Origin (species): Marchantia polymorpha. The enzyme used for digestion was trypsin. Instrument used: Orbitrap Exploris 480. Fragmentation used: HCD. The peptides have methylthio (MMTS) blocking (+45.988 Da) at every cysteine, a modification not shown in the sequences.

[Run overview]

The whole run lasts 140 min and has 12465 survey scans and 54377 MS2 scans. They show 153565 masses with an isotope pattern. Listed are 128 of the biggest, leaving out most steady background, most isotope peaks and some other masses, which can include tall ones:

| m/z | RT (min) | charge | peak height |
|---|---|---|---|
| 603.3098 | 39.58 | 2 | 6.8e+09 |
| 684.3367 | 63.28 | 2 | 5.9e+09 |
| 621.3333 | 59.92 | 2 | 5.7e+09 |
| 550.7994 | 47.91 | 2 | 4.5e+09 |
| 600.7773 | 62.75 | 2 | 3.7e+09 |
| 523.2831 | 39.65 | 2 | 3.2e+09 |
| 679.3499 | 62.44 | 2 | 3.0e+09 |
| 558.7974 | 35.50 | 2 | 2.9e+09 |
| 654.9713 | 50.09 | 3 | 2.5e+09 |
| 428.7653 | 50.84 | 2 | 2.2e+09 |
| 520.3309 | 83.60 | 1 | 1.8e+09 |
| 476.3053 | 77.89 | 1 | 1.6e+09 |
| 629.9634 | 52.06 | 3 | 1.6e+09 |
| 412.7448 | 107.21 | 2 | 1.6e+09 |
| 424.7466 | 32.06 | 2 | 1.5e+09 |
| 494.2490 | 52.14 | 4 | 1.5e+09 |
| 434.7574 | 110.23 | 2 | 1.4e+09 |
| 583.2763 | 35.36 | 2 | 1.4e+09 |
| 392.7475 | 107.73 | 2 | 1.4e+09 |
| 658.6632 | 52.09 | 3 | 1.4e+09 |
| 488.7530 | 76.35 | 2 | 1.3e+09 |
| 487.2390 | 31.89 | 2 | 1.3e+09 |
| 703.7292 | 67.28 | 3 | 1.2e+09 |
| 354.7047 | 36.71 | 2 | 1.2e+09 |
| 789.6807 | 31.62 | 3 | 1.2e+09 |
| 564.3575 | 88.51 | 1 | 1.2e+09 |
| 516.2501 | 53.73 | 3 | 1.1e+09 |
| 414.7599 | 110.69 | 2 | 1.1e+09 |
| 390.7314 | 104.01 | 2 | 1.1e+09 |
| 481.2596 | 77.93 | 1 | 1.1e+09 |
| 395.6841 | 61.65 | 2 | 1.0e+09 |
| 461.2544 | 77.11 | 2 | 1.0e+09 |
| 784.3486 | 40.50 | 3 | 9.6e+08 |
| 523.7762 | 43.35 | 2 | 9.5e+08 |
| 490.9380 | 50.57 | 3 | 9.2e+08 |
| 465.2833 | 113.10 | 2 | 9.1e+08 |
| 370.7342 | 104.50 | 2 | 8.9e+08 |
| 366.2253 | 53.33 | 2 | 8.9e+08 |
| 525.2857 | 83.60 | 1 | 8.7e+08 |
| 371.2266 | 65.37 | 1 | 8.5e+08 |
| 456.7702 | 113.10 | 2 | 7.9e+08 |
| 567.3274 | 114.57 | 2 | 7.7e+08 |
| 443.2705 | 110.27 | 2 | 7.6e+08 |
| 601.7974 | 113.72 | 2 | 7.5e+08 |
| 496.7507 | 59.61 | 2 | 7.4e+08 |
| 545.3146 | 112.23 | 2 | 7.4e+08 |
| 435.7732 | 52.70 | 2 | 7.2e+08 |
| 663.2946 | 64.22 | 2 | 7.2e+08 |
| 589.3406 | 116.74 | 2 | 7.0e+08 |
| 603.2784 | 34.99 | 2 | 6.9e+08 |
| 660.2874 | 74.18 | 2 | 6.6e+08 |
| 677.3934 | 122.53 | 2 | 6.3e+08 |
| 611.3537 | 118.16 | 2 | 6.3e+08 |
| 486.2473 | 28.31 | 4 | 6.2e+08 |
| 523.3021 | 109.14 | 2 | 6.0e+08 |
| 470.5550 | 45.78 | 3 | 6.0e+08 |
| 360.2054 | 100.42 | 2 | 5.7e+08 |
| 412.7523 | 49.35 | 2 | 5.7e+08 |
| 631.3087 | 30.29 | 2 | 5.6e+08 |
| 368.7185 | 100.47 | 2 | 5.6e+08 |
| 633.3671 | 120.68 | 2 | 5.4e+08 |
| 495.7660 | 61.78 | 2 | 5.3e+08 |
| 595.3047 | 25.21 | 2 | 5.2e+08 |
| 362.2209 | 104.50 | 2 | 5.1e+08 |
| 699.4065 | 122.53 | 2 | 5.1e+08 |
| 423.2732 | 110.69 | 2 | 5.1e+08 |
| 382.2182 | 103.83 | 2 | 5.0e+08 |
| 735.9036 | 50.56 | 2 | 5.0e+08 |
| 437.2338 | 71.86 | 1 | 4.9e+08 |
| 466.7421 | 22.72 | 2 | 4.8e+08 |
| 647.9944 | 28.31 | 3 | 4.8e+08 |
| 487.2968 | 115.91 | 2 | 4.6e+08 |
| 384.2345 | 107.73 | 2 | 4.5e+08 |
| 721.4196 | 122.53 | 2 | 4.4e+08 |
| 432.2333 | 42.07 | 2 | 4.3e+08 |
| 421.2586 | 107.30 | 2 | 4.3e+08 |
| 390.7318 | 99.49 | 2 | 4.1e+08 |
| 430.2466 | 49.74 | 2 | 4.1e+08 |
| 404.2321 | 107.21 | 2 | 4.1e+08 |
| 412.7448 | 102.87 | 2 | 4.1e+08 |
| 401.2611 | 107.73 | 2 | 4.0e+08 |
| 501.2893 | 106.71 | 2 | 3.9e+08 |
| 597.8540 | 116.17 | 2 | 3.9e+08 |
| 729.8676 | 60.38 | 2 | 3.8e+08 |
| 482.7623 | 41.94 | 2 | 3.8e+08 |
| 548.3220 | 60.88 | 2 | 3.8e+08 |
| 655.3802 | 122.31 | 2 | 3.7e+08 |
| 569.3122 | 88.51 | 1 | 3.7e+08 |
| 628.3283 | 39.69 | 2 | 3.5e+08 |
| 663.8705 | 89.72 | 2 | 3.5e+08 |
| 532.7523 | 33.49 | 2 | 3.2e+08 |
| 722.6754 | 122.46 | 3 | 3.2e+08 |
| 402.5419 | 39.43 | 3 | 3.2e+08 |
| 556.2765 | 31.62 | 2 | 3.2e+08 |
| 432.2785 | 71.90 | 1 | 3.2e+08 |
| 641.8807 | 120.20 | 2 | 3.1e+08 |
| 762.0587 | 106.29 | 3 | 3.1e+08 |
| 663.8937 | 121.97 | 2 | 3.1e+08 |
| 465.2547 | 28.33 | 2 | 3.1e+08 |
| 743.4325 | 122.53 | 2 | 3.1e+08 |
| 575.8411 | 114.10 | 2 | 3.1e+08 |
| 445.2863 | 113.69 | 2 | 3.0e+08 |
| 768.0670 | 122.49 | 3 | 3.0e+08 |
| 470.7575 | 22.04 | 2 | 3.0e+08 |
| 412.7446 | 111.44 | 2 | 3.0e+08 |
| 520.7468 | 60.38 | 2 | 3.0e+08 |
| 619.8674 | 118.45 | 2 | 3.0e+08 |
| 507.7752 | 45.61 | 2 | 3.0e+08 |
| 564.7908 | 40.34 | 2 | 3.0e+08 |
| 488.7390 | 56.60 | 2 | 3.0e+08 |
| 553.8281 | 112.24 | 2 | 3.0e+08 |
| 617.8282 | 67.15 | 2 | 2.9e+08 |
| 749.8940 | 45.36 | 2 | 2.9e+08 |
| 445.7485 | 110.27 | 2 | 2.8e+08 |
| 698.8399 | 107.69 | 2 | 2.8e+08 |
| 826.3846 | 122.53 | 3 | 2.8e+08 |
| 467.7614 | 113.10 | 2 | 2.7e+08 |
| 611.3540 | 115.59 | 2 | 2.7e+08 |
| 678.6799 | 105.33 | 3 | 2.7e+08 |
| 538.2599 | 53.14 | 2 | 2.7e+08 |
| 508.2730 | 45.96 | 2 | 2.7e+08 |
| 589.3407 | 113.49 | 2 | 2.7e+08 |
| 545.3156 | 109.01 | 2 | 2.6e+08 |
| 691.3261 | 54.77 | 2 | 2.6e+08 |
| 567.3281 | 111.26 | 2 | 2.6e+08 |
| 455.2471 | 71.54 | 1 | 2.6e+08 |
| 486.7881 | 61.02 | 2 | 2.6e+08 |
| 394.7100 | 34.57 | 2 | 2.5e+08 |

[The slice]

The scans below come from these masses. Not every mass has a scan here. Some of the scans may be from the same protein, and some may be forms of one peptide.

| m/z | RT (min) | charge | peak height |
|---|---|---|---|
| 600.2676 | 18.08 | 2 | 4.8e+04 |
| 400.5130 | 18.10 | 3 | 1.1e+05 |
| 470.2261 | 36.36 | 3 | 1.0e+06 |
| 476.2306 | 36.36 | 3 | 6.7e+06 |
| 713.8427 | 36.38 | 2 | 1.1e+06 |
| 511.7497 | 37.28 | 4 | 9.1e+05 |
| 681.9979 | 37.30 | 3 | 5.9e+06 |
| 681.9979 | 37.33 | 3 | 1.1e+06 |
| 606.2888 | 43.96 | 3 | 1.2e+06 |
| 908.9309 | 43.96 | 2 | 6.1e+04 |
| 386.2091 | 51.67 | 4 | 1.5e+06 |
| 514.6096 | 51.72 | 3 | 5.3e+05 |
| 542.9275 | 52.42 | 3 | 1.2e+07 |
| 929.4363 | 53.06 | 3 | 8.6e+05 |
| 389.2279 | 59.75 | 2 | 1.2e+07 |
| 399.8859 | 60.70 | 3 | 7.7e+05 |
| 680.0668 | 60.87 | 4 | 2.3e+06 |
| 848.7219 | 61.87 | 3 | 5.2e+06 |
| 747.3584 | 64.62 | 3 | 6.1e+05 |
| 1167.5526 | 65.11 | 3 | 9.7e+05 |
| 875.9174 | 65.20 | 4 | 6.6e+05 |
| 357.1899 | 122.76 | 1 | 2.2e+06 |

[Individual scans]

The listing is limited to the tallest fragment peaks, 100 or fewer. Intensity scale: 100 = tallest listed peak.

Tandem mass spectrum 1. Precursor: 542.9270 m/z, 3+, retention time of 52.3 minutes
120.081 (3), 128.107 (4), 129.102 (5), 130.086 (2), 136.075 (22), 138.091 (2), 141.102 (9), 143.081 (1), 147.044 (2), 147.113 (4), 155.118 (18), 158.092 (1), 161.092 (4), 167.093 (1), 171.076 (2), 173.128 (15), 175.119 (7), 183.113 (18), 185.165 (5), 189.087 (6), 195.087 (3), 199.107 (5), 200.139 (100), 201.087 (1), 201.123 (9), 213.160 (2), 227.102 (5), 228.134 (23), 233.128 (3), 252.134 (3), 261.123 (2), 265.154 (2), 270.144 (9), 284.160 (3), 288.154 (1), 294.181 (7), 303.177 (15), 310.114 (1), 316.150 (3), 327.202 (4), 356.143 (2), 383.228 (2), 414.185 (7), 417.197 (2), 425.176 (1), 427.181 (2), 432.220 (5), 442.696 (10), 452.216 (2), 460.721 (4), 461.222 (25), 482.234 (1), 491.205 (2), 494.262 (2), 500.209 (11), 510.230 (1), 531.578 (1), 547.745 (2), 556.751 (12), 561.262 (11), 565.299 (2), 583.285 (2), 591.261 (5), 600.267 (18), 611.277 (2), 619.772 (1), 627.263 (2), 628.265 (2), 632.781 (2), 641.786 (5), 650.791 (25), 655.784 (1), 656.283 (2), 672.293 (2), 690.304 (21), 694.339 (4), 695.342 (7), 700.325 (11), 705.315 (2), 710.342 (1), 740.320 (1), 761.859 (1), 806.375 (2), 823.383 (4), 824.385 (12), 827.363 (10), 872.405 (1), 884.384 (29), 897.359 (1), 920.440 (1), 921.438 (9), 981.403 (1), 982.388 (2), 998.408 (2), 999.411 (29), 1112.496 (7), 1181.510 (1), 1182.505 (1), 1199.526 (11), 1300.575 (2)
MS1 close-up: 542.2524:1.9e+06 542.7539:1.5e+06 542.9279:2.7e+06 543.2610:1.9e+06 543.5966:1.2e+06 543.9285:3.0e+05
Identified fragments: 200.14 a2; 884.38 y7; 999.41 y8; 650.79 y11²⁺; 228.13 b2; 690.30 y5; 183.11 internal VT-H2O; 600.27 y10²⁺; 173.13 internal VT-CO; 303.18 y2; 556.75 y9²⁺; 1199.53 y10; 700.33 y12²⁺; 561.26 y4; 500.21 y8²⁺; 442.70 y7²⁺; 827.36 y6; 270.14 internal VTS-H2O; 201.12 internal VT; 414.19 y6²⁺; 1112.50 y9; 175.12 y1; 189.09 internal TS; 185.17 internal IV-CO; 591.26 y10-H2O²⁺; 641.79 y11-H2O²⁺; 432.22 y3; 327.20 b3; 161.09 internal TS-CO; 195.09 internal GH; 316.15 internal SLD; 1300.58 y11; 672.29 y5-H2O; 547.75 y9-H2O²⁺; 982.39 y8-NH3; 171.08 internal TS-H2O; 213.16 internal IV; 491.21 y8-H2O²⁺; 417.20 internal TSLD; 1182.51 y10-NH3; 158.09 y1-NH3; 981.40 y8-H2O; 310.11 internal DGH; 167.09 internal GH-CO; 1181.51 y10-H2O; 288.15 internal VTS; 920.44 b9-NH3
Possible peptides:
#1 NIVTSLDGHEEEQR - 99%
Probably co-isolated: YPEEAAEFK, 2+, precursor 542.25. Ions: 147.11 y1; 261.12 b2; 294.18 y2; 494.26 y4; 565.30 y5; 694.34 y6; 823.38 y7

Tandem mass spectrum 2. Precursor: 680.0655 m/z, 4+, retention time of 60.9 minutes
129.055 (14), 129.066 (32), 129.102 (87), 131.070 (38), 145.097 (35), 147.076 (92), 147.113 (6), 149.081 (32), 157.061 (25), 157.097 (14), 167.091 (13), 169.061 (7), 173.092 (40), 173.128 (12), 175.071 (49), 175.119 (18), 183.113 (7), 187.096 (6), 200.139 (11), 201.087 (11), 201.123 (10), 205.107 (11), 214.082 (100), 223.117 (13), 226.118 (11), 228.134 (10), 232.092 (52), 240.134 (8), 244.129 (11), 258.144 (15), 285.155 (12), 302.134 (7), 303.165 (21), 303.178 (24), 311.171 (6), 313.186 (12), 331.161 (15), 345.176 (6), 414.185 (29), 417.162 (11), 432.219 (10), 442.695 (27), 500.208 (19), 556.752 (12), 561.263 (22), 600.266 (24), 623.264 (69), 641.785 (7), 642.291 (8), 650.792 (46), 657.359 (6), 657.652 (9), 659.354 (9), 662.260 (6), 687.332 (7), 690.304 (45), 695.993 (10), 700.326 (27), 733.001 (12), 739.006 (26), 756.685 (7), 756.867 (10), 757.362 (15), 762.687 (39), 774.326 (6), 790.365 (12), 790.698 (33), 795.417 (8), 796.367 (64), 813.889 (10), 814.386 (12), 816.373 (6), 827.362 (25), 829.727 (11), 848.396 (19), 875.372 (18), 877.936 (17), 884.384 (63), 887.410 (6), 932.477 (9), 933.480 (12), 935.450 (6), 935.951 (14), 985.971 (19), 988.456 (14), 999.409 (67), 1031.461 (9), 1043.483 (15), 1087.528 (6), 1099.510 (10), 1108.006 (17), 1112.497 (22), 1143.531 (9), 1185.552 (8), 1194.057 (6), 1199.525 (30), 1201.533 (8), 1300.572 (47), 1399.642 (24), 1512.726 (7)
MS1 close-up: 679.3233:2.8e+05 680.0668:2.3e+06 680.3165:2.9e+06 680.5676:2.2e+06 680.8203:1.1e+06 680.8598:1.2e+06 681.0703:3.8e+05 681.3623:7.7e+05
Compared with scan 1, the neutral mass is about 1090.47 Da heavier. Recurring here: that scan's y8²⁺, y9, y9²⁺, y10, y10²⁺, y11, y11²⁺ and y12²⁺.
Identified fragments: 214.08 b3-H2O; 147.08 a2; 129.10 internal GV-CO; 999.41 y8; 796.37 y21³⁺; 884.38 y7; 232.09 b3; 175.07 b2; 1300.57 y11; 650.79 y11²⁺; 690.30 y5; 173.09 internal TA; 762.69 b22³⁺; 145.10 internal TA-CO; 1199.53 y10; 414.19 y6²⁺; 700.33 y12²⁺; 442.70 y7²⁺; 739.01 y19³⁺; 157.06 b2-H2O; 827.36 y6; 600.27 y10²⁺; 303.18 y2; 1399.64 y12; 1112.50 y9; 561.26 y4; 303.17 a4; 500.21 y8²⁺; 985.97 y17²⁺; 175.12 y1; 877.94 y15²⁺; 1108.01 y19²⁺; 331.16 b4; 1043.48 y18²⁺; 757.36 y13²⁺ M+1; 258.14 internal GVT; 157.10 internal GV; 935.95 y16²⁺ M+1; 556.75 y9²⁺; 814.39 y14²⁺ M+1; 173.13 internal VT-CO; 200.14 internal NI-CO; 244.13 internal DK; 201.09 internal AE; 417.16 internal TAED; 813.89 y14²⁺; 756.87 y13²⁺; 432.22 y3; 695.99 y18³⁺; 201.12 internal VT; 228.13 internal NI; 657.65 y17³⁺; 1143.53 b22²⁺; 642.29 y11-H2O²⁺ M+1; 240.13 internal GVT-H2O; 302.13 internal TAE; 1512.73 y13; 641.79 y11-H2O²⁺; 183.11 internal VT-H2O; 345.18 internal TDK; 935.45 y16²⁺; 1194.06 y21²⁺
Possible peptides:
#1 SSGVTAEDTDKNIVTSLDGHEEEQR - 99%

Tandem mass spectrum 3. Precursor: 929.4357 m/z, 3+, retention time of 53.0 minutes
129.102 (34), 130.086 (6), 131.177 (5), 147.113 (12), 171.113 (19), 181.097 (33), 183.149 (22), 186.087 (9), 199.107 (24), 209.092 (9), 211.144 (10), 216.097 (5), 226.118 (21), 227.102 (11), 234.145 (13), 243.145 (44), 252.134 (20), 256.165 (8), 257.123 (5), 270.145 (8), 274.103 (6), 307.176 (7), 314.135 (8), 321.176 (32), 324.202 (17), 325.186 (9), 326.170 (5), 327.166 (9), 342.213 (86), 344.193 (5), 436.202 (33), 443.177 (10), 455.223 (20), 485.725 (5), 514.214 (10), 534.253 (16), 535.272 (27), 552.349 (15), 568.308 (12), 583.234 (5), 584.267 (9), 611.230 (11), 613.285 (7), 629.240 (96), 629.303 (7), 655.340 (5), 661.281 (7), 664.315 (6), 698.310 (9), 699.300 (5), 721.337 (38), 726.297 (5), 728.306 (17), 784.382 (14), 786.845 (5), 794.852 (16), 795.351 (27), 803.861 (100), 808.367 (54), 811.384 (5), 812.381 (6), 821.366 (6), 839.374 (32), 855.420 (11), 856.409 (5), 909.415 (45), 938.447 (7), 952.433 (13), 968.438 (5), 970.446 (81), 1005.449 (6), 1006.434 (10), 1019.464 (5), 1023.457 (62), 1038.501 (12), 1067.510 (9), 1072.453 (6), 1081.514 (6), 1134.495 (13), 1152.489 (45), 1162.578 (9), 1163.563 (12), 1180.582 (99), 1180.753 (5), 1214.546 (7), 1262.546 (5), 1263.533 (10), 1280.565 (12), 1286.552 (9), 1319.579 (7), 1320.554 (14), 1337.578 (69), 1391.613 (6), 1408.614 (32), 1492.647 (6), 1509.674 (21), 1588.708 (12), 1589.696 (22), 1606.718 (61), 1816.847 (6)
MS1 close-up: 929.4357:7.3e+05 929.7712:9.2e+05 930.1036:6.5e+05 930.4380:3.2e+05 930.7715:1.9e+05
Identified fragments: 803.86 y16²⁺; 1180.58 b11; 629.24 internal PESEAD; 342.21 b3; 970.45 b9; 1337.58 y13; 1023.46 y10; 1606.72 y16; 808.37 y8; 909.42 y9; 243.15 b2; 721.34 y7; 129.10 y1-H2O; 181.10 internal PT-H2O; 436.20 y4; 1408.61 y14; 321.18 y3; 795.35 y16-NH3²⁺; 535.27 y5; 199.11 internal PT; 183.15 internal PL-CO; 1589.70 y16-NH3; 226.12 b2-NH3; 1509.67 y15; 252.13 internal PTA-H2O; 455.22 internal PTAGQ; 171.11 internal PT-CO; 324.20 b3-H2O; 534.25 b10²⁺; 794.85 y16-H2O²⁺; 784.38 b7; 1320.55 y13-NH3; 952.43 b9-H2O; 1134.50 y11-H2O; 234.15 y2; 1163.56 b11-NH3; 1588.71 y16-H2O; 147.11 y1; 1280.57 y12; 568.31 b5; 227.10 internal PE; 855.42 b8; 1006.43 y10-NH3; 211.14 internal PL; 443.18 internal PESE; 514.21 internal PESEA; 1263.53 y12-NH3; 325.19 b3-NH3; 186.09 internal GQ; 209.09 internal PE-H2O; 1162.58 b11-H2O; 584.27 internal PTAGQE; 327.17 internal PTAG; 270.15 internal PTA; 314.14 internal PES; 1319.58 y13-H2O; 1816.85 y18; 1005.45 y10-H2O; 664.32 y6; 274.10 internal SGE; 130.09 y1-NH3; 1492.65 y15-NH3; 1262.55 y12-H2O; 216.10 internal NT; 655.34 b6; 257.12 internal AGQ; 485.73 b9²⁺; 326.17 internal VPE
Possible peptides:
#1 NKVPESEADPLPTAGQENTSGEVDSSK - 99%

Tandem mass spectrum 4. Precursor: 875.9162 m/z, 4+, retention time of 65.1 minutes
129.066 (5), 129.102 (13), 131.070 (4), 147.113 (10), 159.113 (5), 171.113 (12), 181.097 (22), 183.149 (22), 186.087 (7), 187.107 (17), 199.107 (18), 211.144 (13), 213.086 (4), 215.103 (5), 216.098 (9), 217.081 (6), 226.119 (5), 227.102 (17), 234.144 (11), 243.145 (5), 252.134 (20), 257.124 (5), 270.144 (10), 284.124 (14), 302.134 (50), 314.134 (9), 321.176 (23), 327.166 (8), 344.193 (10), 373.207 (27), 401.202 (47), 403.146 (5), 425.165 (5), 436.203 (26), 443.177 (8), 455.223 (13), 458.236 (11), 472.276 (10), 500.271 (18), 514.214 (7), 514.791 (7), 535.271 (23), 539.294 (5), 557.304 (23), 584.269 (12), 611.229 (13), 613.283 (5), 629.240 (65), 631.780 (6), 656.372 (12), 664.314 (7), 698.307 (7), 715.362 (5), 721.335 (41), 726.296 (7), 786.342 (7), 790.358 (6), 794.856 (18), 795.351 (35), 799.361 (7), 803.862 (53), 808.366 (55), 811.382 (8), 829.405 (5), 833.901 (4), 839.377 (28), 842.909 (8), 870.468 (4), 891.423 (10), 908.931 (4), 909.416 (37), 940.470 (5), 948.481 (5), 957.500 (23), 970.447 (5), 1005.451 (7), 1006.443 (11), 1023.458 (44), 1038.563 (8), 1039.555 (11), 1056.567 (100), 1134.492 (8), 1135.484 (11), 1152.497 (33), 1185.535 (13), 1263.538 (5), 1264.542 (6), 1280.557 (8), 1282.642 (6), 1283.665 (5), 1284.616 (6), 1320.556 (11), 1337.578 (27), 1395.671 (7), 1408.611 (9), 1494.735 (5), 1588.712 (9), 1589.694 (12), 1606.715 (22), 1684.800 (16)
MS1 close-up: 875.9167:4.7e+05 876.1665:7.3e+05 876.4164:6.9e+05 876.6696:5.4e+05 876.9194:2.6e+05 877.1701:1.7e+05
Against scan 3, the neutral mass is about 714.35 Da heavier. Recurring here: scan 3's y8, y9, y10, y12, y13, y14, y16 and y16²⁺. Moved by the same mass, divided by the ion's charge: that scan's b2 to 957.50 (b9 here), b3 to 1056.57 (b10 here), b9 to 1684.80 (b16 here), b9²⁺ to 842.91 (b16²⁺ here), b10²⁺ to 891.42 (b17²⁺ here).
Identified fragments: 1056.57 b10; 629.24 internal PESEAD; 808.37 y8; 803.86 y16²⁺; 302.13 b3; 401.20 b4; 1023.46 y10; 721.34 y7; 909.42 y9; 795.35 y16-NH3²⁺; 1152.50 y11; 1337.58 y13; 373.21 a4; 436.20 y4; 535.27 y5; 321.18 y3; 957.50 b9; 183.15 internal PL-CO; 181.10 internal PT-H2O; 1606.72 y16; 252.13 internal PTA-H2O; 199.11 internal PT; 794.86 y16-H2O²⁺; 500.27 b5; 187.11 b2; 227.10 internal PE; 1684.80 b16; 284.12 b3-H2O; 455.22 internal PTAGQ; 129.10 y1-H2O; 211.14 internal PL; 1589.69 y16-NH3; 171.11 internal PT-CO; 584.27 internal PTAGQE; 458.24 internal SQNK; 234.14 y2; 1320.56 y13-NH3; 270.14 internal PTA; 891.42 b17²⁺; 472.28 a5; 147.11 y1; 216.10 internal SQ; 314.13 internal PES; 1588.71 y16-H2O; 1408.61 y14; 443.18 internal PESE; 327.17 internal PTAG; 1134.49 y11-H2O; 1038.56 b10-H2O; 1280.56 y12; 842.91 b16²⁺; 664.31 y6; 1005.45 y10-H2O; 514.21 internal PESEA; 186.09 internal GQ; 217.08 internal ES; 1264.54 y12-NH3 M+1; 790.36 y8-H2O; 631.78 y12-H2O²⁺; 159.11 a2; 940.47 b9-NH3; 243.15 internal NK; 715.36 b7; 1263.54 y12-NH3; 403.15 internal SEAD; 829.41 b8; 215.10 internal DV; 129.07 internal AG; 257.12 internal AGQ; 213.09 internal DP; 908.93 y18²⁺; 833.90 b16-H2O²⁺
Possible peptides:
#1 VSDVVSQNKVPESEADPLPTAGQENTSGEVDSSK - 99%

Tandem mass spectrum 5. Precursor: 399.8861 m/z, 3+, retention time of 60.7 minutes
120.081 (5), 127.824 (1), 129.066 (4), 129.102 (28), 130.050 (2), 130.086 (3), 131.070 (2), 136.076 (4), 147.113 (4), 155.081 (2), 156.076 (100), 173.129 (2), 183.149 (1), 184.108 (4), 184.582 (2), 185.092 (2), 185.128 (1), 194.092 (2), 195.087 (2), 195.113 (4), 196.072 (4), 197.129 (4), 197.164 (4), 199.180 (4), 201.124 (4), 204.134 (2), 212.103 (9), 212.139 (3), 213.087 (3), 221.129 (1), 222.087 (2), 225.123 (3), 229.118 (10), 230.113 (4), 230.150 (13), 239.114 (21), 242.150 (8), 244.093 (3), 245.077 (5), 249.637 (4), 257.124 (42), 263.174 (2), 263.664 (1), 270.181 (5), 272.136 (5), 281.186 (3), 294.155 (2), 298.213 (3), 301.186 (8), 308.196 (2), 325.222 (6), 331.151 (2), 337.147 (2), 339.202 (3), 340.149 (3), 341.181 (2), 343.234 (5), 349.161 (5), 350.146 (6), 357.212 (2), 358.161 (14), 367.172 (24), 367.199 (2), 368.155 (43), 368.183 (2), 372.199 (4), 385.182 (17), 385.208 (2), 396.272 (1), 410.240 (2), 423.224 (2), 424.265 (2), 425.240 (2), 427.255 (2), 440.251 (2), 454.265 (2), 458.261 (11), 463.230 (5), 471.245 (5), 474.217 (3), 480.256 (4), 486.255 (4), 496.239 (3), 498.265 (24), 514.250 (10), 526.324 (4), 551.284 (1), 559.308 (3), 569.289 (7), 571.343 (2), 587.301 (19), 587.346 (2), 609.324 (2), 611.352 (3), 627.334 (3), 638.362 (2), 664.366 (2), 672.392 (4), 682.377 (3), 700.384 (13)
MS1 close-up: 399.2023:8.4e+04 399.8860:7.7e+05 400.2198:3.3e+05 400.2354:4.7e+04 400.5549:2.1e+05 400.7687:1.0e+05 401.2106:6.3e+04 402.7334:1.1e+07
Identified fragments: 156.08 y1; 368.16 y3-NH3; 257.12 y2; 498.27 y4; 367.17 y3-H2O; 239.11 y2-H2O; 587.30 b5; 385.18 y3; 358.16 internal LDE; 230.15 b2; 700.38 b6; 458.26 b4; 229.12 internal LD; 212.10 internal QT-H2O; 242.15 internal IQ; 569.29 b5-H2O; 325.22 b3-H2O; 343.23 b3; 471.25 internal LDEL; 245.08 internal DE; 480.26 y4-H2O; 672.39 a6; 486.26 internal KLDE; 230.11 internal QT; 201.12 internal LD-CO; 249.64 y4²⁺; 129.07 y2²⁺; 559.31 a5; 682.38 b6-H2O; 212.14 b2-H2O; 611.35 y5; 340.15 internal LDE-H2O; 440.25 b4-H2O; 294.16 b5²⁺; 357.21 internal KLD; 184.58 y3-NH3²⁺
Possible peptides:
#1 TKLDELIQTH - 99%

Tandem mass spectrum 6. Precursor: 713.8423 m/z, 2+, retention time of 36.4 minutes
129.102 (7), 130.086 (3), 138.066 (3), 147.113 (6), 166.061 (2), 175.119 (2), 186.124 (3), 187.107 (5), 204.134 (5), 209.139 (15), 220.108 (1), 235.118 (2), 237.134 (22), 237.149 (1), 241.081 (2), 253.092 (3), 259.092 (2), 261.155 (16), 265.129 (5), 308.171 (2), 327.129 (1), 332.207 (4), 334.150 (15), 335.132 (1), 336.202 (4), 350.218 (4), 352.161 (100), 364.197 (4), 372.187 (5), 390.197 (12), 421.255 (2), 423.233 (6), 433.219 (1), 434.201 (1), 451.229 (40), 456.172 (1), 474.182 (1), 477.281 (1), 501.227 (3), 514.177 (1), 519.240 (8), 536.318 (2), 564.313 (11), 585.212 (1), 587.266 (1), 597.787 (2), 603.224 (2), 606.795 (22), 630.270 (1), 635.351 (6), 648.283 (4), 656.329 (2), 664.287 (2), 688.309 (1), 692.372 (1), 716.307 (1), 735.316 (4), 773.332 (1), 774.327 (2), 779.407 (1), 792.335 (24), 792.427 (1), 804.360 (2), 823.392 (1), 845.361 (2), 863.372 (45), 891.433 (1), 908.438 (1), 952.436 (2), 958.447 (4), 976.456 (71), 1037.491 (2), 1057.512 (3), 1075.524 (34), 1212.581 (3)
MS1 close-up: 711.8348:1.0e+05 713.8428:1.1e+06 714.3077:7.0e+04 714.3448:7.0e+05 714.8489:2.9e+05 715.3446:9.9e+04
Identified fragments: 352.16 b3; 976.46 y10; 863.37 y9; 451.23 b4; 1075.52 y11; 792.34 y8; 606.80 y12²⁺; 237.13 internal VH; 261.16 y3; 209.14 internal VH-CO; 334.15 b3-H2O; 390.20 y4; 564.31 b5; 519.24 y5; 129.10 y1-H2O; 423.23 a4; 635.35 b6; 147.11 y1; 372.19 y4-H2O; 204.13 y2; 187.11 a2; 735.32 y7; 648.28 y6; 958.45 y10-H2O; 350.22 internal HVI; 336.20 internal VHV; 186.12 y2-H2O; 501.23 y5-H2O; 130.09 y1-NH3; 1057.51 y11-H2O; 1212.58 y12; 259.09 internal EE; 845.36 y9-H2O; 774.33 y8-H2O; 1037.49 b10; 421.26 internal HVIA; 536.32 a5; 597.79 y12-H2O²⁺; 656.33 y13²⁺; 241.08 internal EE-H2O; 692.37 b7; 779.41 b8; 433.22 b4-H2O; 908.44 b9; 630.27 y6-H2O
Possible peptides:
#1 DVHVIAGSEEEGGK - 99%

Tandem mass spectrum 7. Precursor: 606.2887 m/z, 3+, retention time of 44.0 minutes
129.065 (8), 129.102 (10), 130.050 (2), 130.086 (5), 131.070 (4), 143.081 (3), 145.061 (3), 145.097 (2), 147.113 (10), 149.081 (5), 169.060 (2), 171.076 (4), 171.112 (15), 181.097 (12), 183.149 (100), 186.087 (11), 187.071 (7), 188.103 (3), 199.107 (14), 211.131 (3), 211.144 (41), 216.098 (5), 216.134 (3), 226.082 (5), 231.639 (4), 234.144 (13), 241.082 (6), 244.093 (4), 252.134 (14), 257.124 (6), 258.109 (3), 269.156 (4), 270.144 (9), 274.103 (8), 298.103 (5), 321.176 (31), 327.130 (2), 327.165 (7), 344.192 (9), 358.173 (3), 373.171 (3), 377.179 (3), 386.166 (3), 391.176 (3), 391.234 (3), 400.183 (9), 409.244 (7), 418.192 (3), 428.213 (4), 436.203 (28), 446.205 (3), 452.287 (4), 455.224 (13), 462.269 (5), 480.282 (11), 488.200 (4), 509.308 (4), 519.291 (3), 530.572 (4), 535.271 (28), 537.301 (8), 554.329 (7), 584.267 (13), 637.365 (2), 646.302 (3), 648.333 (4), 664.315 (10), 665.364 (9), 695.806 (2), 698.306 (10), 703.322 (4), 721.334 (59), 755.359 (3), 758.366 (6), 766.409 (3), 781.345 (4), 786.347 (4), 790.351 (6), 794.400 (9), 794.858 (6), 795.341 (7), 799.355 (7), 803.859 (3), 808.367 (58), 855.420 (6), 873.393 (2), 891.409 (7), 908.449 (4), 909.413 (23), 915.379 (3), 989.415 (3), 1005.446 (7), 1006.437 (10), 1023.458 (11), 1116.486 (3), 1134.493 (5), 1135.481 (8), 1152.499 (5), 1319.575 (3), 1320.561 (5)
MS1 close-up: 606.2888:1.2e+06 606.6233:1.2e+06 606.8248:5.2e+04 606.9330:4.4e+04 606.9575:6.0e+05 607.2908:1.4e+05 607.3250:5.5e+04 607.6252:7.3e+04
Against scan 3, this peptide measures about 969.44 Da lighter. Shared peaks include that scan's y4, y5, y6, y7, y8, y9, y10 and y16²⁺. Shifted by that mass: that scan's b11 to 211.14 (b2 here).
Identified fragments: 183.15 a2; 721.33 y7; 808.37 y8; 211.14 b2; 321.18 y3; 436.20 y4; 535.27 y5; 909.41 y9; 171.11 internal PT-CO; 252.13 internal PTA-H2O; 199.11 internal PT; 455.22 internal PTAGQ; 234.14 y2; 584.27 internal PTAGQE; 181.10 internal PT-H2O; 1023.46 y10; 480.28 b5; 186.09 internal GQ; 129.10 y1-H2O; 147.11 y1; 664.32 y6; 1006.44 y10-NH3; 270.14 internal PTA; 665.36 b7; 794.40 b8; 537.30 b6; 274.10 internal SGE; 1135.48 y11-NH3; 129.07 internal AG; 1005.45 y10-H2O; 327.17 internal PTAG; 795.34 y16-NH3²⁺; 187.07 internal GE; 409.24 b4; 794.86 y16-H2O²⁺; 790.35 y8-H2O; 257.12 internal AGQ; 226.08 internal EN-H2O; 462.27 b5-H2O; 130.09 y1-NH3; 1152.50 y11; 1134.49 y11-H2O; 1320.56 y13-NH3; 216.10 internal NT; 703.32 y7-H2O; 509.31 a6; 908.45 b9; 648.33 b7-NH3; 244.09 internal EN; 452.29 a5; 216.13 y2-H2O; 373.17 internal SGEV; 646.30 y6-H2O; 145.06 internal SG; 446.21 y9-H2O²⁺; 418.19 y4-H2O; 391.23 b4-H2O; 386.17 internal AGQE; 358.17 internal TAGQ; 519.29 b6-H2O; 188.10 internal NT-CO; 1319.58 y13-H2O; 766.41 a8; 803.86 y16²⁺; 258.11 internal QE; 695.81 y14-H2O²⁺; 169.06 internal GE-H2O; 637.37 a7
Possible peptides:
#1 PLPTAGQENTSGEVDSSK - 99%

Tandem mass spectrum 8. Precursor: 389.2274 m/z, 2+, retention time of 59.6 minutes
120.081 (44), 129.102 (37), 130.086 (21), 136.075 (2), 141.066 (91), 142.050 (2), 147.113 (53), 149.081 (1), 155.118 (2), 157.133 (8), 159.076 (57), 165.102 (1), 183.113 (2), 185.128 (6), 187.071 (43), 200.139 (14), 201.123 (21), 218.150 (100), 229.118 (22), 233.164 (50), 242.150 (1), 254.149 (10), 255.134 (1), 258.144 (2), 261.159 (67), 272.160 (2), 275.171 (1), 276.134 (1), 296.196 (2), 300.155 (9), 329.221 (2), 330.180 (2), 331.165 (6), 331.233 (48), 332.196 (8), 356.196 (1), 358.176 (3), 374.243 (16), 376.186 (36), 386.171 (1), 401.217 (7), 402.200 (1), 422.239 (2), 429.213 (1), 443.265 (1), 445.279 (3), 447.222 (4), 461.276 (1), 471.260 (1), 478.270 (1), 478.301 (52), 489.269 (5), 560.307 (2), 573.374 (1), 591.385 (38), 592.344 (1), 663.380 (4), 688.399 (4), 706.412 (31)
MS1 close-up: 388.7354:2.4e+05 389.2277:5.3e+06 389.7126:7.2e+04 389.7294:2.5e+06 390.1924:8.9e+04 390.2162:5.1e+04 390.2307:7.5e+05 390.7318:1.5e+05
Identified fragments: 218.15 y2; 261.16 internal LF; 159.08 a2; 147.11 y1; 478.30 y4; 233.16 internal LF-CO; 331.23 y3; 120.08 immonium F; 187.07 b2; 591.39 y5; 129.10 y1-H2O; 376.19 internal DLF; 706.41 y6; 229.12 internal DL; 201.12 y2-NH3; 130.09 y1-NH3; 374.24 internal LFI; 200.14 y2-H2O; 300.16 b3; 157.13 internal IA-CO; 332.20 internal FIA; 185.13 internal IA; 489.27 internal DLFI; 688.40 y6-H2O; 447.22 b4; 445.28 internal LFIA; 272.16 a3; 296.20 y5²⁺; 560.31 b5; 429.21 b4-H2O; 461.28 y4-NH3
Possible peptides:
#1 ADLFIAK - 99%

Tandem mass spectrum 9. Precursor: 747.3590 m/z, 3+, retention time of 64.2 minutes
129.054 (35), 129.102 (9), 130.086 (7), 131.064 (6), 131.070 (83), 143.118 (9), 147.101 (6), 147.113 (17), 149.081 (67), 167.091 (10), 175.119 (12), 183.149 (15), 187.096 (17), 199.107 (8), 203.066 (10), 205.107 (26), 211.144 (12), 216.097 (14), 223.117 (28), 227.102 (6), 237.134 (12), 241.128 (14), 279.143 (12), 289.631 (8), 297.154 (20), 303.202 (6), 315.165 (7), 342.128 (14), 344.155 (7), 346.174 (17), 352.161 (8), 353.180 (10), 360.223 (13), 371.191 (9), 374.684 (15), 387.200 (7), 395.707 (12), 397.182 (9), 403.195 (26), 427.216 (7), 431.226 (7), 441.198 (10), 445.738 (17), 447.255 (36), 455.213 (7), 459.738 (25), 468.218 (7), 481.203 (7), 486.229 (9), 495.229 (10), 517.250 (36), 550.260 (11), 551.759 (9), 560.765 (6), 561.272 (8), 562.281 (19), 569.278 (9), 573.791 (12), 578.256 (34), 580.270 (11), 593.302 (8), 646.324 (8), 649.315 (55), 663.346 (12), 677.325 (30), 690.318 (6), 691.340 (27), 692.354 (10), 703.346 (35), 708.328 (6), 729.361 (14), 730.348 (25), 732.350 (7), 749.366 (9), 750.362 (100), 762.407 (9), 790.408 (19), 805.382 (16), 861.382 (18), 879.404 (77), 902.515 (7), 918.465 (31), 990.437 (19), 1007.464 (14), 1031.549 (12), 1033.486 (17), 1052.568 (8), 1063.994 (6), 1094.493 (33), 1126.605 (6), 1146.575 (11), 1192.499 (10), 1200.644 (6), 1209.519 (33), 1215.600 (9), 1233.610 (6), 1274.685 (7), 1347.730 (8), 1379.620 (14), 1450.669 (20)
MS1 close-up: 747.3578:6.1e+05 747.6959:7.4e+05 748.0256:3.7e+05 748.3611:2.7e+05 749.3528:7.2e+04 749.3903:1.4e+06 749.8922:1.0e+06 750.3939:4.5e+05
Identified fragments: 750.36 y8; 879.40 y9; 649.32 y7; 447.26 y5; 578.26 internal PEDVH; 1209.52 y12; 1094.49 y11; 918.47 b9; 677.33 internal PEDVHV; 691.34 b6; 459.74 b9²⁺; 1450.67 y15; 990.44 y10-NH3; 790.41 b7; 562.28 y6; 147.11 y1; 346.17 b6²⁺; 183.15 a2; 342.13 internal PED; 1379.62 y14; 216.10 internal SQ; 1007.46 y10; 360.22 y4; 573.79 b11²⁺; 663.35 a6; 237.13 internal VH; 211.14 b2; 1031.55 b10; 395.71 b7²⁺; 1146.58 b11; 203.07 internal DS; 441.20 internal PEDV; 1192.50 y12-NH3; 495.23 y10-H2O²⁺; 762.41 a7; 1215.60 b12-H2O; 129.10 y1-H2O; 199.11 internal PE-CO; 352.16 internal DVH; 130.09 y1-NH3; 732.35 y8-H2O; 427.22 a4; 455.21 b4; 431.23 b8²⁺; 481.20 internal EDVH; 1233.61 b12; 1063.99 y21²⁺; 227.10 internal PE; 690.32 y14²⁺; 303.20 y3
Possible peptides:
#1 LPEDVHVAGIDSQETSDSGGVK - 99%

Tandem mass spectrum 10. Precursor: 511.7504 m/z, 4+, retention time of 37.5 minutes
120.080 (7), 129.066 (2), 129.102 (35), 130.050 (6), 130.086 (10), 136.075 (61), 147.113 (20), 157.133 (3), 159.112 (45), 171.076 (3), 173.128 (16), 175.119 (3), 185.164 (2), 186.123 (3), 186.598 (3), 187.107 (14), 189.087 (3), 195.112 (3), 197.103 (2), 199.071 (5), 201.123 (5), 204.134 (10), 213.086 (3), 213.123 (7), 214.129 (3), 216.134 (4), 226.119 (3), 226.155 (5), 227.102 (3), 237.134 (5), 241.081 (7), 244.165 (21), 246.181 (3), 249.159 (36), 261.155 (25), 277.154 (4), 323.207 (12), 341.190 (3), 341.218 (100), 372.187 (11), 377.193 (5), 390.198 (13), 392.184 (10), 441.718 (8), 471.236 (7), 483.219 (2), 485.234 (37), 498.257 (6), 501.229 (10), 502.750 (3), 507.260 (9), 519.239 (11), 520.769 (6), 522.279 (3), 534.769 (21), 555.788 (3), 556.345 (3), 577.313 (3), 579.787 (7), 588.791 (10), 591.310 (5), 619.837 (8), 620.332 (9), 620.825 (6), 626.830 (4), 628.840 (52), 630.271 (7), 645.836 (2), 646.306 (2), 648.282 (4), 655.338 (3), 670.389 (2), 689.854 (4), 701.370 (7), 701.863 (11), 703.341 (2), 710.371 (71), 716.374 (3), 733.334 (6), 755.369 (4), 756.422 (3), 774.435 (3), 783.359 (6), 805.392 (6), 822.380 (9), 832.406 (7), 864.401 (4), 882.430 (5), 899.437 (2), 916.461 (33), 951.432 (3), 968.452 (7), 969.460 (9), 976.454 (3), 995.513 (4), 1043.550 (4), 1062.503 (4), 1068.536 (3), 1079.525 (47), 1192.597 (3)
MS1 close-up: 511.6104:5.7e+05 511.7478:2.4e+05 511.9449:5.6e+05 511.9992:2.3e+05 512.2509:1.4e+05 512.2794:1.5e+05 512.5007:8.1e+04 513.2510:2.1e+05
Compared with scan 6, this peptide measures about 617.30 Da heavier. The peaks in common include scan 6's y1, y2, y3, y4, y5, y6 and y10. Shifted by that mass: scan 6's b3 to 969.46 (b9 here), b4 to 1068.54 (b10 here).
Identified fragments: 159.11 a2; 485.23 b9²⁺; 129.10 y1-H2O; 261.16 y3; 534.77 b10²⁺; 147.11 y1; 187.11 b2; 390.20 y4; 372.19 y4-H2O; 519.24 y5; 130.09 y1-NH3; 204.13 y2; 501.23 y5-H2O; 969.46 b9; 832.41 b8; 630.27 y6-H2O; 733.33 b7; 591.31 b11²⁺; 648.28 y6; 626.83 b12²⁺; 689.85 b14-H2O²⁺; 1068.54 b10; 655.34 b13²⁺; 186.12 y2-H2O; 976.45 y10; 186.60 y4-H2O²⁺
Possible peptides:
#1 SVSTDKDVHVIAGSEEEGGK - 99%
Probably co-isolated: LYGRPEFNSKPPK, 3+, precursor 511.61. Ions: 244.17 y2; 277.15 b2; 341.22 y3; 556.35 y5; 670.39 y6; 716.37 b6; 1043.55 y9

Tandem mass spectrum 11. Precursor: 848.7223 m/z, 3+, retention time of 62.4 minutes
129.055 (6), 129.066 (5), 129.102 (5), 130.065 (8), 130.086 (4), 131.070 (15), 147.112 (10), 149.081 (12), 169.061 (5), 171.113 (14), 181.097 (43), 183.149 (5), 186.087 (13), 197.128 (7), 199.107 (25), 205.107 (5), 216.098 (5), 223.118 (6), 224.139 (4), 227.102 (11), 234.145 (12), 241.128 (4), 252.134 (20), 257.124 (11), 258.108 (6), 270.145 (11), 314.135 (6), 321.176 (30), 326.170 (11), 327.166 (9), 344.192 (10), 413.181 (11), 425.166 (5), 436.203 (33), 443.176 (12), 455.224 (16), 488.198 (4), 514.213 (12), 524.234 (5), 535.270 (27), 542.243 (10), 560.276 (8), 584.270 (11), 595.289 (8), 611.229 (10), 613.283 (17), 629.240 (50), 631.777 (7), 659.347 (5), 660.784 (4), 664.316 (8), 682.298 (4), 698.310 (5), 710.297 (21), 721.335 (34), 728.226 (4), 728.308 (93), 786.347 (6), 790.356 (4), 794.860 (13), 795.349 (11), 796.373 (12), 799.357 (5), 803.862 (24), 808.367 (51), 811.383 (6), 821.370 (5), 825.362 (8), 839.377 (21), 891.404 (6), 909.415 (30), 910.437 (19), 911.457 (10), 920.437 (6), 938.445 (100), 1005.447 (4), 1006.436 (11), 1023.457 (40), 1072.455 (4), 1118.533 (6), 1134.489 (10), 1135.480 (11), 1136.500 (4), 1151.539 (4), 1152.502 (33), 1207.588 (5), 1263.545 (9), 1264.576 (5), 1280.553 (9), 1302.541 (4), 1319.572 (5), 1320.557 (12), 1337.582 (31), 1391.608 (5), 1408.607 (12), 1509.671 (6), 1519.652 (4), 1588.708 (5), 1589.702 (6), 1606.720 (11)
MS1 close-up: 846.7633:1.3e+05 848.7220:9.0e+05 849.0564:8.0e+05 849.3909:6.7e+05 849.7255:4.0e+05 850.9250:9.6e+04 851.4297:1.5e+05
Against scan 3, this peptide measures about 242.14 Da lighter. Shared peaks include that scan's y9, y10, y12, y13, y14, y15, y16 and y16²⁺. Moved by the same mass: that scan's b5 to 326.17 (b3 here), b7 to 542.24 (b5 here), b8 to 613.28 (b6 here), b9 to 728.31 (b7 here), b11 to 938.45 (b9 here).
Identified fragments: 938.45 b9; 728.31 b7; 808.37 y8; 629.24 internal PESEAD; 181.10 internal PT-H2O; 1023.46 y10; 721.34 y7; 1152.50 y11; 436.20 y4; 1337.58 y13; 321.18 y3; 909.42 y9; 535.27 y5; 199.11 internal PT; 803.86 y16²⁺; 710.30 b7-H2O; 252.13 internal PTA-H2O; 613.28 b6; 455.22 internal PTAGQ; 171.11 internal PT-CO; 794.86 y16-H2O²⁺; 186.09 internal GQ; 234.15 y2; 1408.61 y14; 443.18 internal PESE; 514.21 internal PESEA; 1320.56 y13-NH3; 326.17 b3; 584.27 internal PTAGQE; 1006.44 y10-NH3; 795.35 y16-NH3²⁺; 1135.48 y11-NH3; 227.10 internal PE; 257.12 internal AGQ; 270.15 internal PTA; 1606.72 y16; 147.11 y1; 1134.49 y11-H2O; 542.24 b5; 327.17 internal PTAG; 1280.55 y12; 825.36 b8; 664.32 y6; 197.13 b2; 631.78 y12-H2O²⁺; 314.14 internal PES; 1589.70 y16-NH3; 920.44 b9-H2O; 258.11 internal QE; 1118.53 b11-H2O; 1509.67 y15; 891.40 y9-H2O; 1319.57 y13-H2O; 216.10 internal NT; 1588.71 y16-H2O; 129.10 y1-H2O; 129.07 internal AG; 1207.59 b12; 524.23 b5-H2O; 1005.45 y10-H2O; 790.36 y8-H2O; 660.78 y13-NH3²⁺; 130.09 y1-NH3
Possible peptides:
#1 VPESEADPLPTAGQENTSGEVDSSK - 99%

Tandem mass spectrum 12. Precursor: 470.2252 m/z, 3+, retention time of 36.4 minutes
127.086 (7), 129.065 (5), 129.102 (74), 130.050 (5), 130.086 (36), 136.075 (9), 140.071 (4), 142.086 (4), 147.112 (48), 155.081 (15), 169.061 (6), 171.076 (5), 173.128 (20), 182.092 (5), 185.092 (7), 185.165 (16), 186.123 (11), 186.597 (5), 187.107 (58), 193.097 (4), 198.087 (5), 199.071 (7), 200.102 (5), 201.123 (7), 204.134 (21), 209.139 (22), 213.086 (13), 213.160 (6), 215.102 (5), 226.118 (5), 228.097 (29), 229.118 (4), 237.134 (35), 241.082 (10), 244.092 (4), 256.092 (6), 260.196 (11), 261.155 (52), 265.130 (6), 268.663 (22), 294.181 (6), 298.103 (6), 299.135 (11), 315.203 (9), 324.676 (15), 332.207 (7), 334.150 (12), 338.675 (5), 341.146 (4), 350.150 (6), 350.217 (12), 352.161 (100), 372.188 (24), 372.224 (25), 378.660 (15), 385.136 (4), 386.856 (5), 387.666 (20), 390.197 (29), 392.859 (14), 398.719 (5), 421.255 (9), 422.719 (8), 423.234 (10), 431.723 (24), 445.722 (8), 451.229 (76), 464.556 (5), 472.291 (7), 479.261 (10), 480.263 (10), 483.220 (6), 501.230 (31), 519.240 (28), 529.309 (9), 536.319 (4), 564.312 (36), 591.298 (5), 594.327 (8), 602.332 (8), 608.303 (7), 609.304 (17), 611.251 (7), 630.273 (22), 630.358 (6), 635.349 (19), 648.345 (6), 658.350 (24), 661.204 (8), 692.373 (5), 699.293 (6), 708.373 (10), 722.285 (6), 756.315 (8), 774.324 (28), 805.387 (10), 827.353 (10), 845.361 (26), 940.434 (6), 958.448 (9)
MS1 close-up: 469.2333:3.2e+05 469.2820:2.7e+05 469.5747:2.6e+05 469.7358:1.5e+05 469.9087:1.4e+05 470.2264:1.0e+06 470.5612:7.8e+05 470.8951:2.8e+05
Identified fragments: nothing assigned
Possible peptides: none found

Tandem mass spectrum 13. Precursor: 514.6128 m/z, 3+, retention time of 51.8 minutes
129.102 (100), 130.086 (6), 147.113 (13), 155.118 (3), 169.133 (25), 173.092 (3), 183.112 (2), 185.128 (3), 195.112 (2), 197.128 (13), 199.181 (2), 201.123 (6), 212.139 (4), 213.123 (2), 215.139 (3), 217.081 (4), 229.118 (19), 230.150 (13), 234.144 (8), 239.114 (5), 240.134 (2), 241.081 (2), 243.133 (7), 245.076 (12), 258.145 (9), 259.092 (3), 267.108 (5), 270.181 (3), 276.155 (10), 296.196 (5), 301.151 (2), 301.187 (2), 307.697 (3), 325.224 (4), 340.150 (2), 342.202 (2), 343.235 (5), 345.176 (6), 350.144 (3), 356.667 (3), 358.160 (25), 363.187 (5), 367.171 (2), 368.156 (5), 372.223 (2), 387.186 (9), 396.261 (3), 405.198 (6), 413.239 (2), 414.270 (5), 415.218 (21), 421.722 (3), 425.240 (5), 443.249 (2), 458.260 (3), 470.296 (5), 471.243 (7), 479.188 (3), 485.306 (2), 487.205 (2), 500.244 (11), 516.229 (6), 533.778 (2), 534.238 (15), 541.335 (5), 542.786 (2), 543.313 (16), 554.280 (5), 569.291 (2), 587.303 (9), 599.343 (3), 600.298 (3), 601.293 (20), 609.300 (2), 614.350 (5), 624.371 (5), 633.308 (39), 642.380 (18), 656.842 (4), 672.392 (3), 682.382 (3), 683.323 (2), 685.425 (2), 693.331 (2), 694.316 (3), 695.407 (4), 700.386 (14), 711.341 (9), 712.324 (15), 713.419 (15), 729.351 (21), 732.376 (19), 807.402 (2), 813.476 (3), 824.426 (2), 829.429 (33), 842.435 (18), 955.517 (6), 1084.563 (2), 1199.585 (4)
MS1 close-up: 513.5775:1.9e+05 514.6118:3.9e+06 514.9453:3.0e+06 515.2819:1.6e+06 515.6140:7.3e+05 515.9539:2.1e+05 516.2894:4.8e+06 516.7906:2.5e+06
Against scan 5, the neutral mass is about 344.18 Da heavier. Shared peaks include scan 5's b2, b3, b4, b5 and b6. Shifted by that mass, divided by the ion's charge: that scan's y1 to 500.24 (y4 here), y2 to 601.29 (y5 here), y2²⁺ to 301.15 (y5²⁺ here), y3 to 729.35 (y6 here), y4 to 842.44 (y7 here).
Identified fragments: 129.10 y1-H2O; 358.16 internal LDE; 729.35 y6; 601.29 y5; 842.44 y7; 712.32 y6-NH3; 700.39 b6; 147.11 y1; 230.15 b2; 500.24 y4; 711.34 y6-H2O; 587.30 b5; 234.14 y2; 471.24 internal LDEL; 130.09 y1-NH3; 345.18 y3-H2O; 955.52 y8; 368.16 internal THE; 343.24 b3; 363.19 y3; 1199.59 y10; 656.84 y11²⁺; 212.14 b2-H2O; 325.22 b3-H2O; 350.14 internal THE-H2O; 682.38 b6-H2O; 813.48 b7; 458.26 b4; 356.67 y6-NH3²⁺; 600.30 y10²⁺; 421.72 y7²⁺; 173.09 y3-H2O²⁺; 672.39 a6; 824.43 y7-H2O; 569.29 b5-H2O; 301.15 y5²⁺; 367.17 internal QTH; 213.12 b2-NH3; 542.79 y9²⁺; 1084.56 y9; 533.78 y9-H2O²⁺; 340.15 internal LDE-H2O
Possible peptides:
#1 TKLDELIQTHESK - 90%

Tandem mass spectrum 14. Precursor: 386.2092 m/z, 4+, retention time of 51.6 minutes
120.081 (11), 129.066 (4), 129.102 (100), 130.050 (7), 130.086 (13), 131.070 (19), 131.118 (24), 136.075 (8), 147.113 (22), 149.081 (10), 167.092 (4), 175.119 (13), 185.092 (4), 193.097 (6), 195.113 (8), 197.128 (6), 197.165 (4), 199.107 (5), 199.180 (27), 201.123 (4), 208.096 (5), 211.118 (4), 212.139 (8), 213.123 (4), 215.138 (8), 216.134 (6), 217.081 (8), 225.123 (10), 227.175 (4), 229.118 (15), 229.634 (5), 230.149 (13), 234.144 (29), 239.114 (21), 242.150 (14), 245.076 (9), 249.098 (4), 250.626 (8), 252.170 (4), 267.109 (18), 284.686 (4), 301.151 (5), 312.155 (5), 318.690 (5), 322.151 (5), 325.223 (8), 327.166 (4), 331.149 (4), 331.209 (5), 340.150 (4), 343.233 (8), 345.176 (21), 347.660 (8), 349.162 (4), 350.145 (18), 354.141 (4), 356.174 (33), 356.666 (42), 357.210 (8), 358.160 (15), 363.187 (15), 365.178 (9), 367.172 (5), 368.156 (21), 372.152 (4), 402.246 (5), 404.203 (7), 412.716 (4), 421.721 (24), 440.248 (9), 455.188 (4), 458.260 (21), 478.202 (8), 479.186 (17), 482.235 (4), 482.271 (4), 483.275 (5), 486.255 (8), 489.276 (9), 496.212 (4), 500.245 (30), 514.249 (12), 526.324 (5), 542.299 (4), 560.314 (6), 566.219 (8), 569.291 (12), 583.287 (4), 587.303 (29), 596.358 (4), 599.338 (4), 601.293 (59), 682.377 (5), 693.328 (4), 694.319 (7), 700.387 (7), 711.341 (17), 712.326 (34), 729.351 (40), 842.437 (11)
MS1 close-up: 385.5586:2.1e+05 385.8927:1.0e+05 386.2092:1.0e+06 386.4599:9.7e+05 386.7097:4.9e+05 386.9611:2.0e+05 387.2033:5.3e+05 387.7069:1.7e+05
The same neutral mass as scan 13, at another charge and at about the same time. The peaks in common include scan 13's y2, y3, y4, y5, y5²⁺, y6, y7 and y7²⁺.
Identified fragments: 129.10 y1-H2O; 601.29 y5; 356.67 y6-NH3²⁺; 729.35 y6; 712.33 y6-NH3; 356.17 y6-H2O²⁺; 500.25 y4; 234.14 y2; 587.30 b5; 199.18 internal LI-CO; 421.72 y7²⁺; 147.11 y1; 458.26 b4; 239.11 internal TH; 345.18 y3-H2O; 368.16 internal THE; 267.11 internal HE; 350.15 internal THE-H2O; 711.34 y6-H2O; 363.19 y3; 358.16 internal LDE; 229.12 internal LD; 242.15 internal IQ; 230.15 b2; 130.09 y1-NH3; 569.29 b5-H2O; 842.44 y7; 365.18 y6²⁺; 245.08 internal DE; 440.25 b4-H2O; 217.08 internal ES; 212.14 b2-H2O; 250.63 y4²⁺; 343.23 b3; 357.21 internal KLD; 325.22 b3-H2O; 486.26 internal KLDE; 700.39 b6; 216.13 y2-H2O; 367.17 internal QTH; 301.15 y5²⁺; 682.38 b6-H2O; 229.63 b4²⁺; 340.15 internal LDE-H2O; 412.72 y7-H2O²⁺; 482.24 y4-H2O; 227.18 internal LI; 349.16 internal QTH-H2O; 583.29 y5-H2O; 213.12 b2-NH3; 201.12 internal LD-CO; 211.12 internal TH-CO; 249.10 internal HE-H2O; 354.14 internal HES; 455.19 internal THES; 496.21 internal QTHE
Possible peptides:
#1 TKLDELIQTHESK - 99%

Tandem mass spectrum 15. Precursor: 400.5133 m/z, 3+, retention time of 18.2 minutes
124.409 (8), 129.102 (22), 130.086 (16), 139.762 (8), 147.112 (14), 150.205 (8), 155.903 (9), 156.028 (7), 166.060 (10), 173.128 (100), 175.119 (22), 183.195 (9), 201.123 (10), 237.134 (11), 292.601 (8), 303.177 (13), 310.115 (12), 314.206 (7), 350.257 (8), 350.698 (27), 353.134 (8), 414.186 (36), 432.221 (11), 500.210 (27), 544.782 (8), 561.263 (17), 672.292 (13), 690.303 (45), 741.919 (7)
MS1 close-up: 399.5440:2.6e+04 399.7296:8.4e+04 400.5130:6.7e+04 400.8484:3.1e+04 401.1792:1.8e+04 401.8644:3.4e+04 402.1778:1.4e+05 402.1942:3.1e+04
Compared with scan 1, the neutral mass is about 427.24 Da lighter. The peaks in common include that scan's y1, y2, y3, y4, y5, y6²⁺ and y8²⁺.
Identified fragments: 173.13 a2; 690.30 y5; 414.19 y6²⁺; 500.21 y8²⁺; 175.12 y1; 561.26 y4; 672.29 y5-H2O; 303.18 y2; 310.12 internal DGH; 432.22 y3; 201.12 b2
Possible peptides:
#1 SLDGHEEEQR - 99%

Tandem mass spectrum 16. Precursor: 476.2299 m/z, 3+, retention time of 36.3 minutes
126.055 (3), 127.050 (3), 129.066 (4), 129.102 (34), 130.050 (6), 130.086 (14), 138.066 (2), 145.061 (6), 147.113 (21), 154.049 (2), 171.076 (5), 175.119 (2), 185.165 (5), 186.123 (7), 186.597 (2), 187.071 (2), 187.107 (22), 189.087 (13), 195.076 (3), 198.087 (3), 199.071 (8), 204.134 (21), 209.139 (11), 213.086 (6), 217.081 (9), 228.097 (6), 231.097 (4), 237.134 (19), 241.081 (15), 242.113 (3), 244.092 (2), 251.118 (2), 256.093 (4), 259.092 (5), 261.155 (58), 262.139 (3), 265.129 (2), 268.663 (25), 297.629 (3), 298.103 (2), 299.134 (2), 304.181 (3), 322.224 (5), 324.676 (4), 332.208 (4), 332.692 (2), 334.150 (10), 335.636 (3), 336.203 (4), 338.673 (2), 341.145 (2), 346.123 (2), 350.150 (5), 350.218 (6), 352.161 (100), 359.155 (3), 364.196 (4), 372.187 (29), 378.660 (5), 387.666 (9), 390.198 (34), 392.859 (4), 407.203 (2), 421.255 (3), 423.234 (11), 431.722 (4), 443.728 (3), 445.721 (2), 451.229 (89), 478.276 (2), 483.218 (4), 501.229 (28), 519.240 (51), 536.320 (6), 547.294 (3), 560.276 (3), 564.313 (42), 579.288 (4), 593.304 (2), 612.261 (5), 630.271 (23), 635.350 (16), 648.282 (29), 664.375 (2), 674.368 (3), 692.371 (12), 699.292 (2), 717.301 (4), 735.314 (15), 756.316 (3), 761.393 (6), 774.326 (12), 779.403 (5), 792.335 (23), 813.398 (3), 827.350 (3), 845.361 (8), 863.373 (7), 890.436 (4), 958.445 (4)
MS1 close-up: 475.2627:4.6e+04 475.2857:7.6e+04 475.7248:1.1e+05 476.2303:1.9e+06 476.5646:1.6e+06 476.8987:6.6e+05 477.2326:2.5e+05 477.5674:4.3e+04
Same neutral mass as scan 6, at another charge and at about the same time. The peaks in common include scan 6's y2, y3, y4, y5, y6, y7, y8 and y9.
Identified fragments: 352.16 b3; 451.23 b4; 261.16 y3; 519.24 y5; 564.31 b5; 129.10 y1-H2O; 390.20 y4; 372.19 y4-H2O; 648.28 y6; 501.23 y5-H2O; 630.27 y6-H2O; 792.34 y8; 187.11 a2; 147.11 y1; 204.13 y2; 237.13 internal VH; 635.35 b6; 241.08 internal EE-H2O; 735.31 y7; 130.09 y1-NH3; 189.09 internal SE-CO; 692.37 b7; 774.33 y8-H2O; 209.14 internal VH-CO; 423.23 a4; 334.15 b3-H2O; 217.08 internal SE; 387.67 y8-H2O²⁺; 199.07 internal SE-H2O; 845.36 y9-H2O; 863.37 y9; 186.12 y2-H2O; 536.32 a5; 145.06 internal GS; 350.22 internal HVI; 761.39 b8-H2O; 259.09 internal EE; 779.40 b8; 336.20 internal VHV; 129.07 internal AG; 890.44 b9-H2O; 231.10 internal EE-CO; 958.45 y10-H2O; 717.30 y7-H2O; 127.05 internal GS-H2O; 359.16 y7-H2O²⁺; 421.26 internal HVIA; 187.07 internal EG; 445.72 b9-H2O²⁺; 186.60 y4-H2O²⁺; 251.12 y5-H2O²⁺; 346.12 internal SEE; 244.09 internal EGG; 664.38 a7
Possible peptides:
#1 DVHVIAGSEEEGGK - 99%

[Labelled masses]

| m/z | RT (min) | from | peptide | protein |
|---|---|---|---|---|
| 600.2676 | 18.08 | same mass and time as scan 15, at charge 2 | SLDGHEEEQR | Uncharacterized protein (A0A176VCA7) |
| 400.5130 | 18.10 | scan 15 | SLDGHEEEQR | Uncharacterized protein (A0A176VCA7) |
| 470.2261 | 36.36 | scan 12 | unassigned | - |
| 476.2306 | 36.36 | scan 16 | DVHVIAGSEEEGGK | Uncharacterized protein (A0A176VCA7) |
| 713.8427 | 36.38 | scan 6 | DVHVIAGSEEEGGK | Uncharacterized protein (A0A176VCA7) |
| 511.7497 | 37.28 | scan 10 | SVSTDKDVHVIAGSEEEGGK | Uncharacterized protein (A0A176VCA7) |
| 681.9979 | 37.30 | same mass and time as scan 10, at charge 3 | SVSTDKDVHVIAGSEEEGGK | Uncharacterized protein (A0A176VCA7) |
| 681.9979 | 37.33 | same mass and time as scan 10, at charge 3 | SVSTDKDVHVIAGSEEEGGK | Uncharacterized protein (A0A176VCA7) |
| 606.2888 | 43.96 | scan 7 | PLPTAGQENTSGEVDSSK | Uncharacterized protein (A0A176VCA7) |
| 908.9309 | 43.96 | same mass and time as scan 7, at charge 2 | PLPTAGQENTSGEVDSSK | Uncharacterized protein (A0A176VCA7) |
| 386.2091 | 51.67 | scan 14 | TKLDELIQTHESK | Uncharacterized protein (A0A176VCA7) |
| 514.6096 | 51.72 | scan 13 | TKLDELIQTHESK | Uncharacterized protein (A0A176VCA7) |
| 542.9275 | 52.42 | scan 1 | NIVTSLDGHEEEQR | Uncharacterized protein (A0A176VCA7) |
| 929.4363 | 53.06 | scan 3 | NKVPESEADPLPTAGQENTSGEVDSSK | Uncharacterized protein (A0A176VCA7) |
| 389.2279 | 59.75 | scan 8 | ADLFIAK | Uncharacterized protein (A0A176VCA7) |
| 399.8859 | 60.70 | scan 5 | TKLDELIQTH | Uncharacterized protein (A0A176VCA7) |
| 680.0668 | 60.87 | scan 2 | SSGVTAEDTDKNIVTSLDGHEEEQR | Uncharacterized protein (A0A176VCA7) |
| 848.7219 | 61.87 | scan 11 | VPESEADPLPTAGQENTSGEVDSSK | Uncharacterized protein (A0A176VCA7) |
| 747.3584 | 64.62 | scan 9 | LPEDVHVAGIDSQETSDSGGVK | Uncharacterized protein (A0A176VCA7) |
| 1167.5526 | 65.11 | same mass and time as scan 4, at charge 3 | VSDVVSQNKVPESEADPLPTAGQENTSGEVDSSK | Uncharacterized protein (A0A176VCA7) |
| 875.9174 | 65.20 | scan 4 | VSDVVSQNKVPESEADPLPTAGQENTSGEVDSSK | Uncharacterized protein (A0A176VCA7) |
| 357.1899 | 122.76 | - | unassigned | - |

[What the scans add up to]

- Scans 1, 2, 3, 4, 5, 6, 7, 8, 9, 10, 11, 13, 14, 15 and 16: 13 peptides of Uncharacterized protein (AXG93_163s1270, A0A176VCA7). These scans cover residues 226-259, 306-370 and 378-399 of its 1384 residues.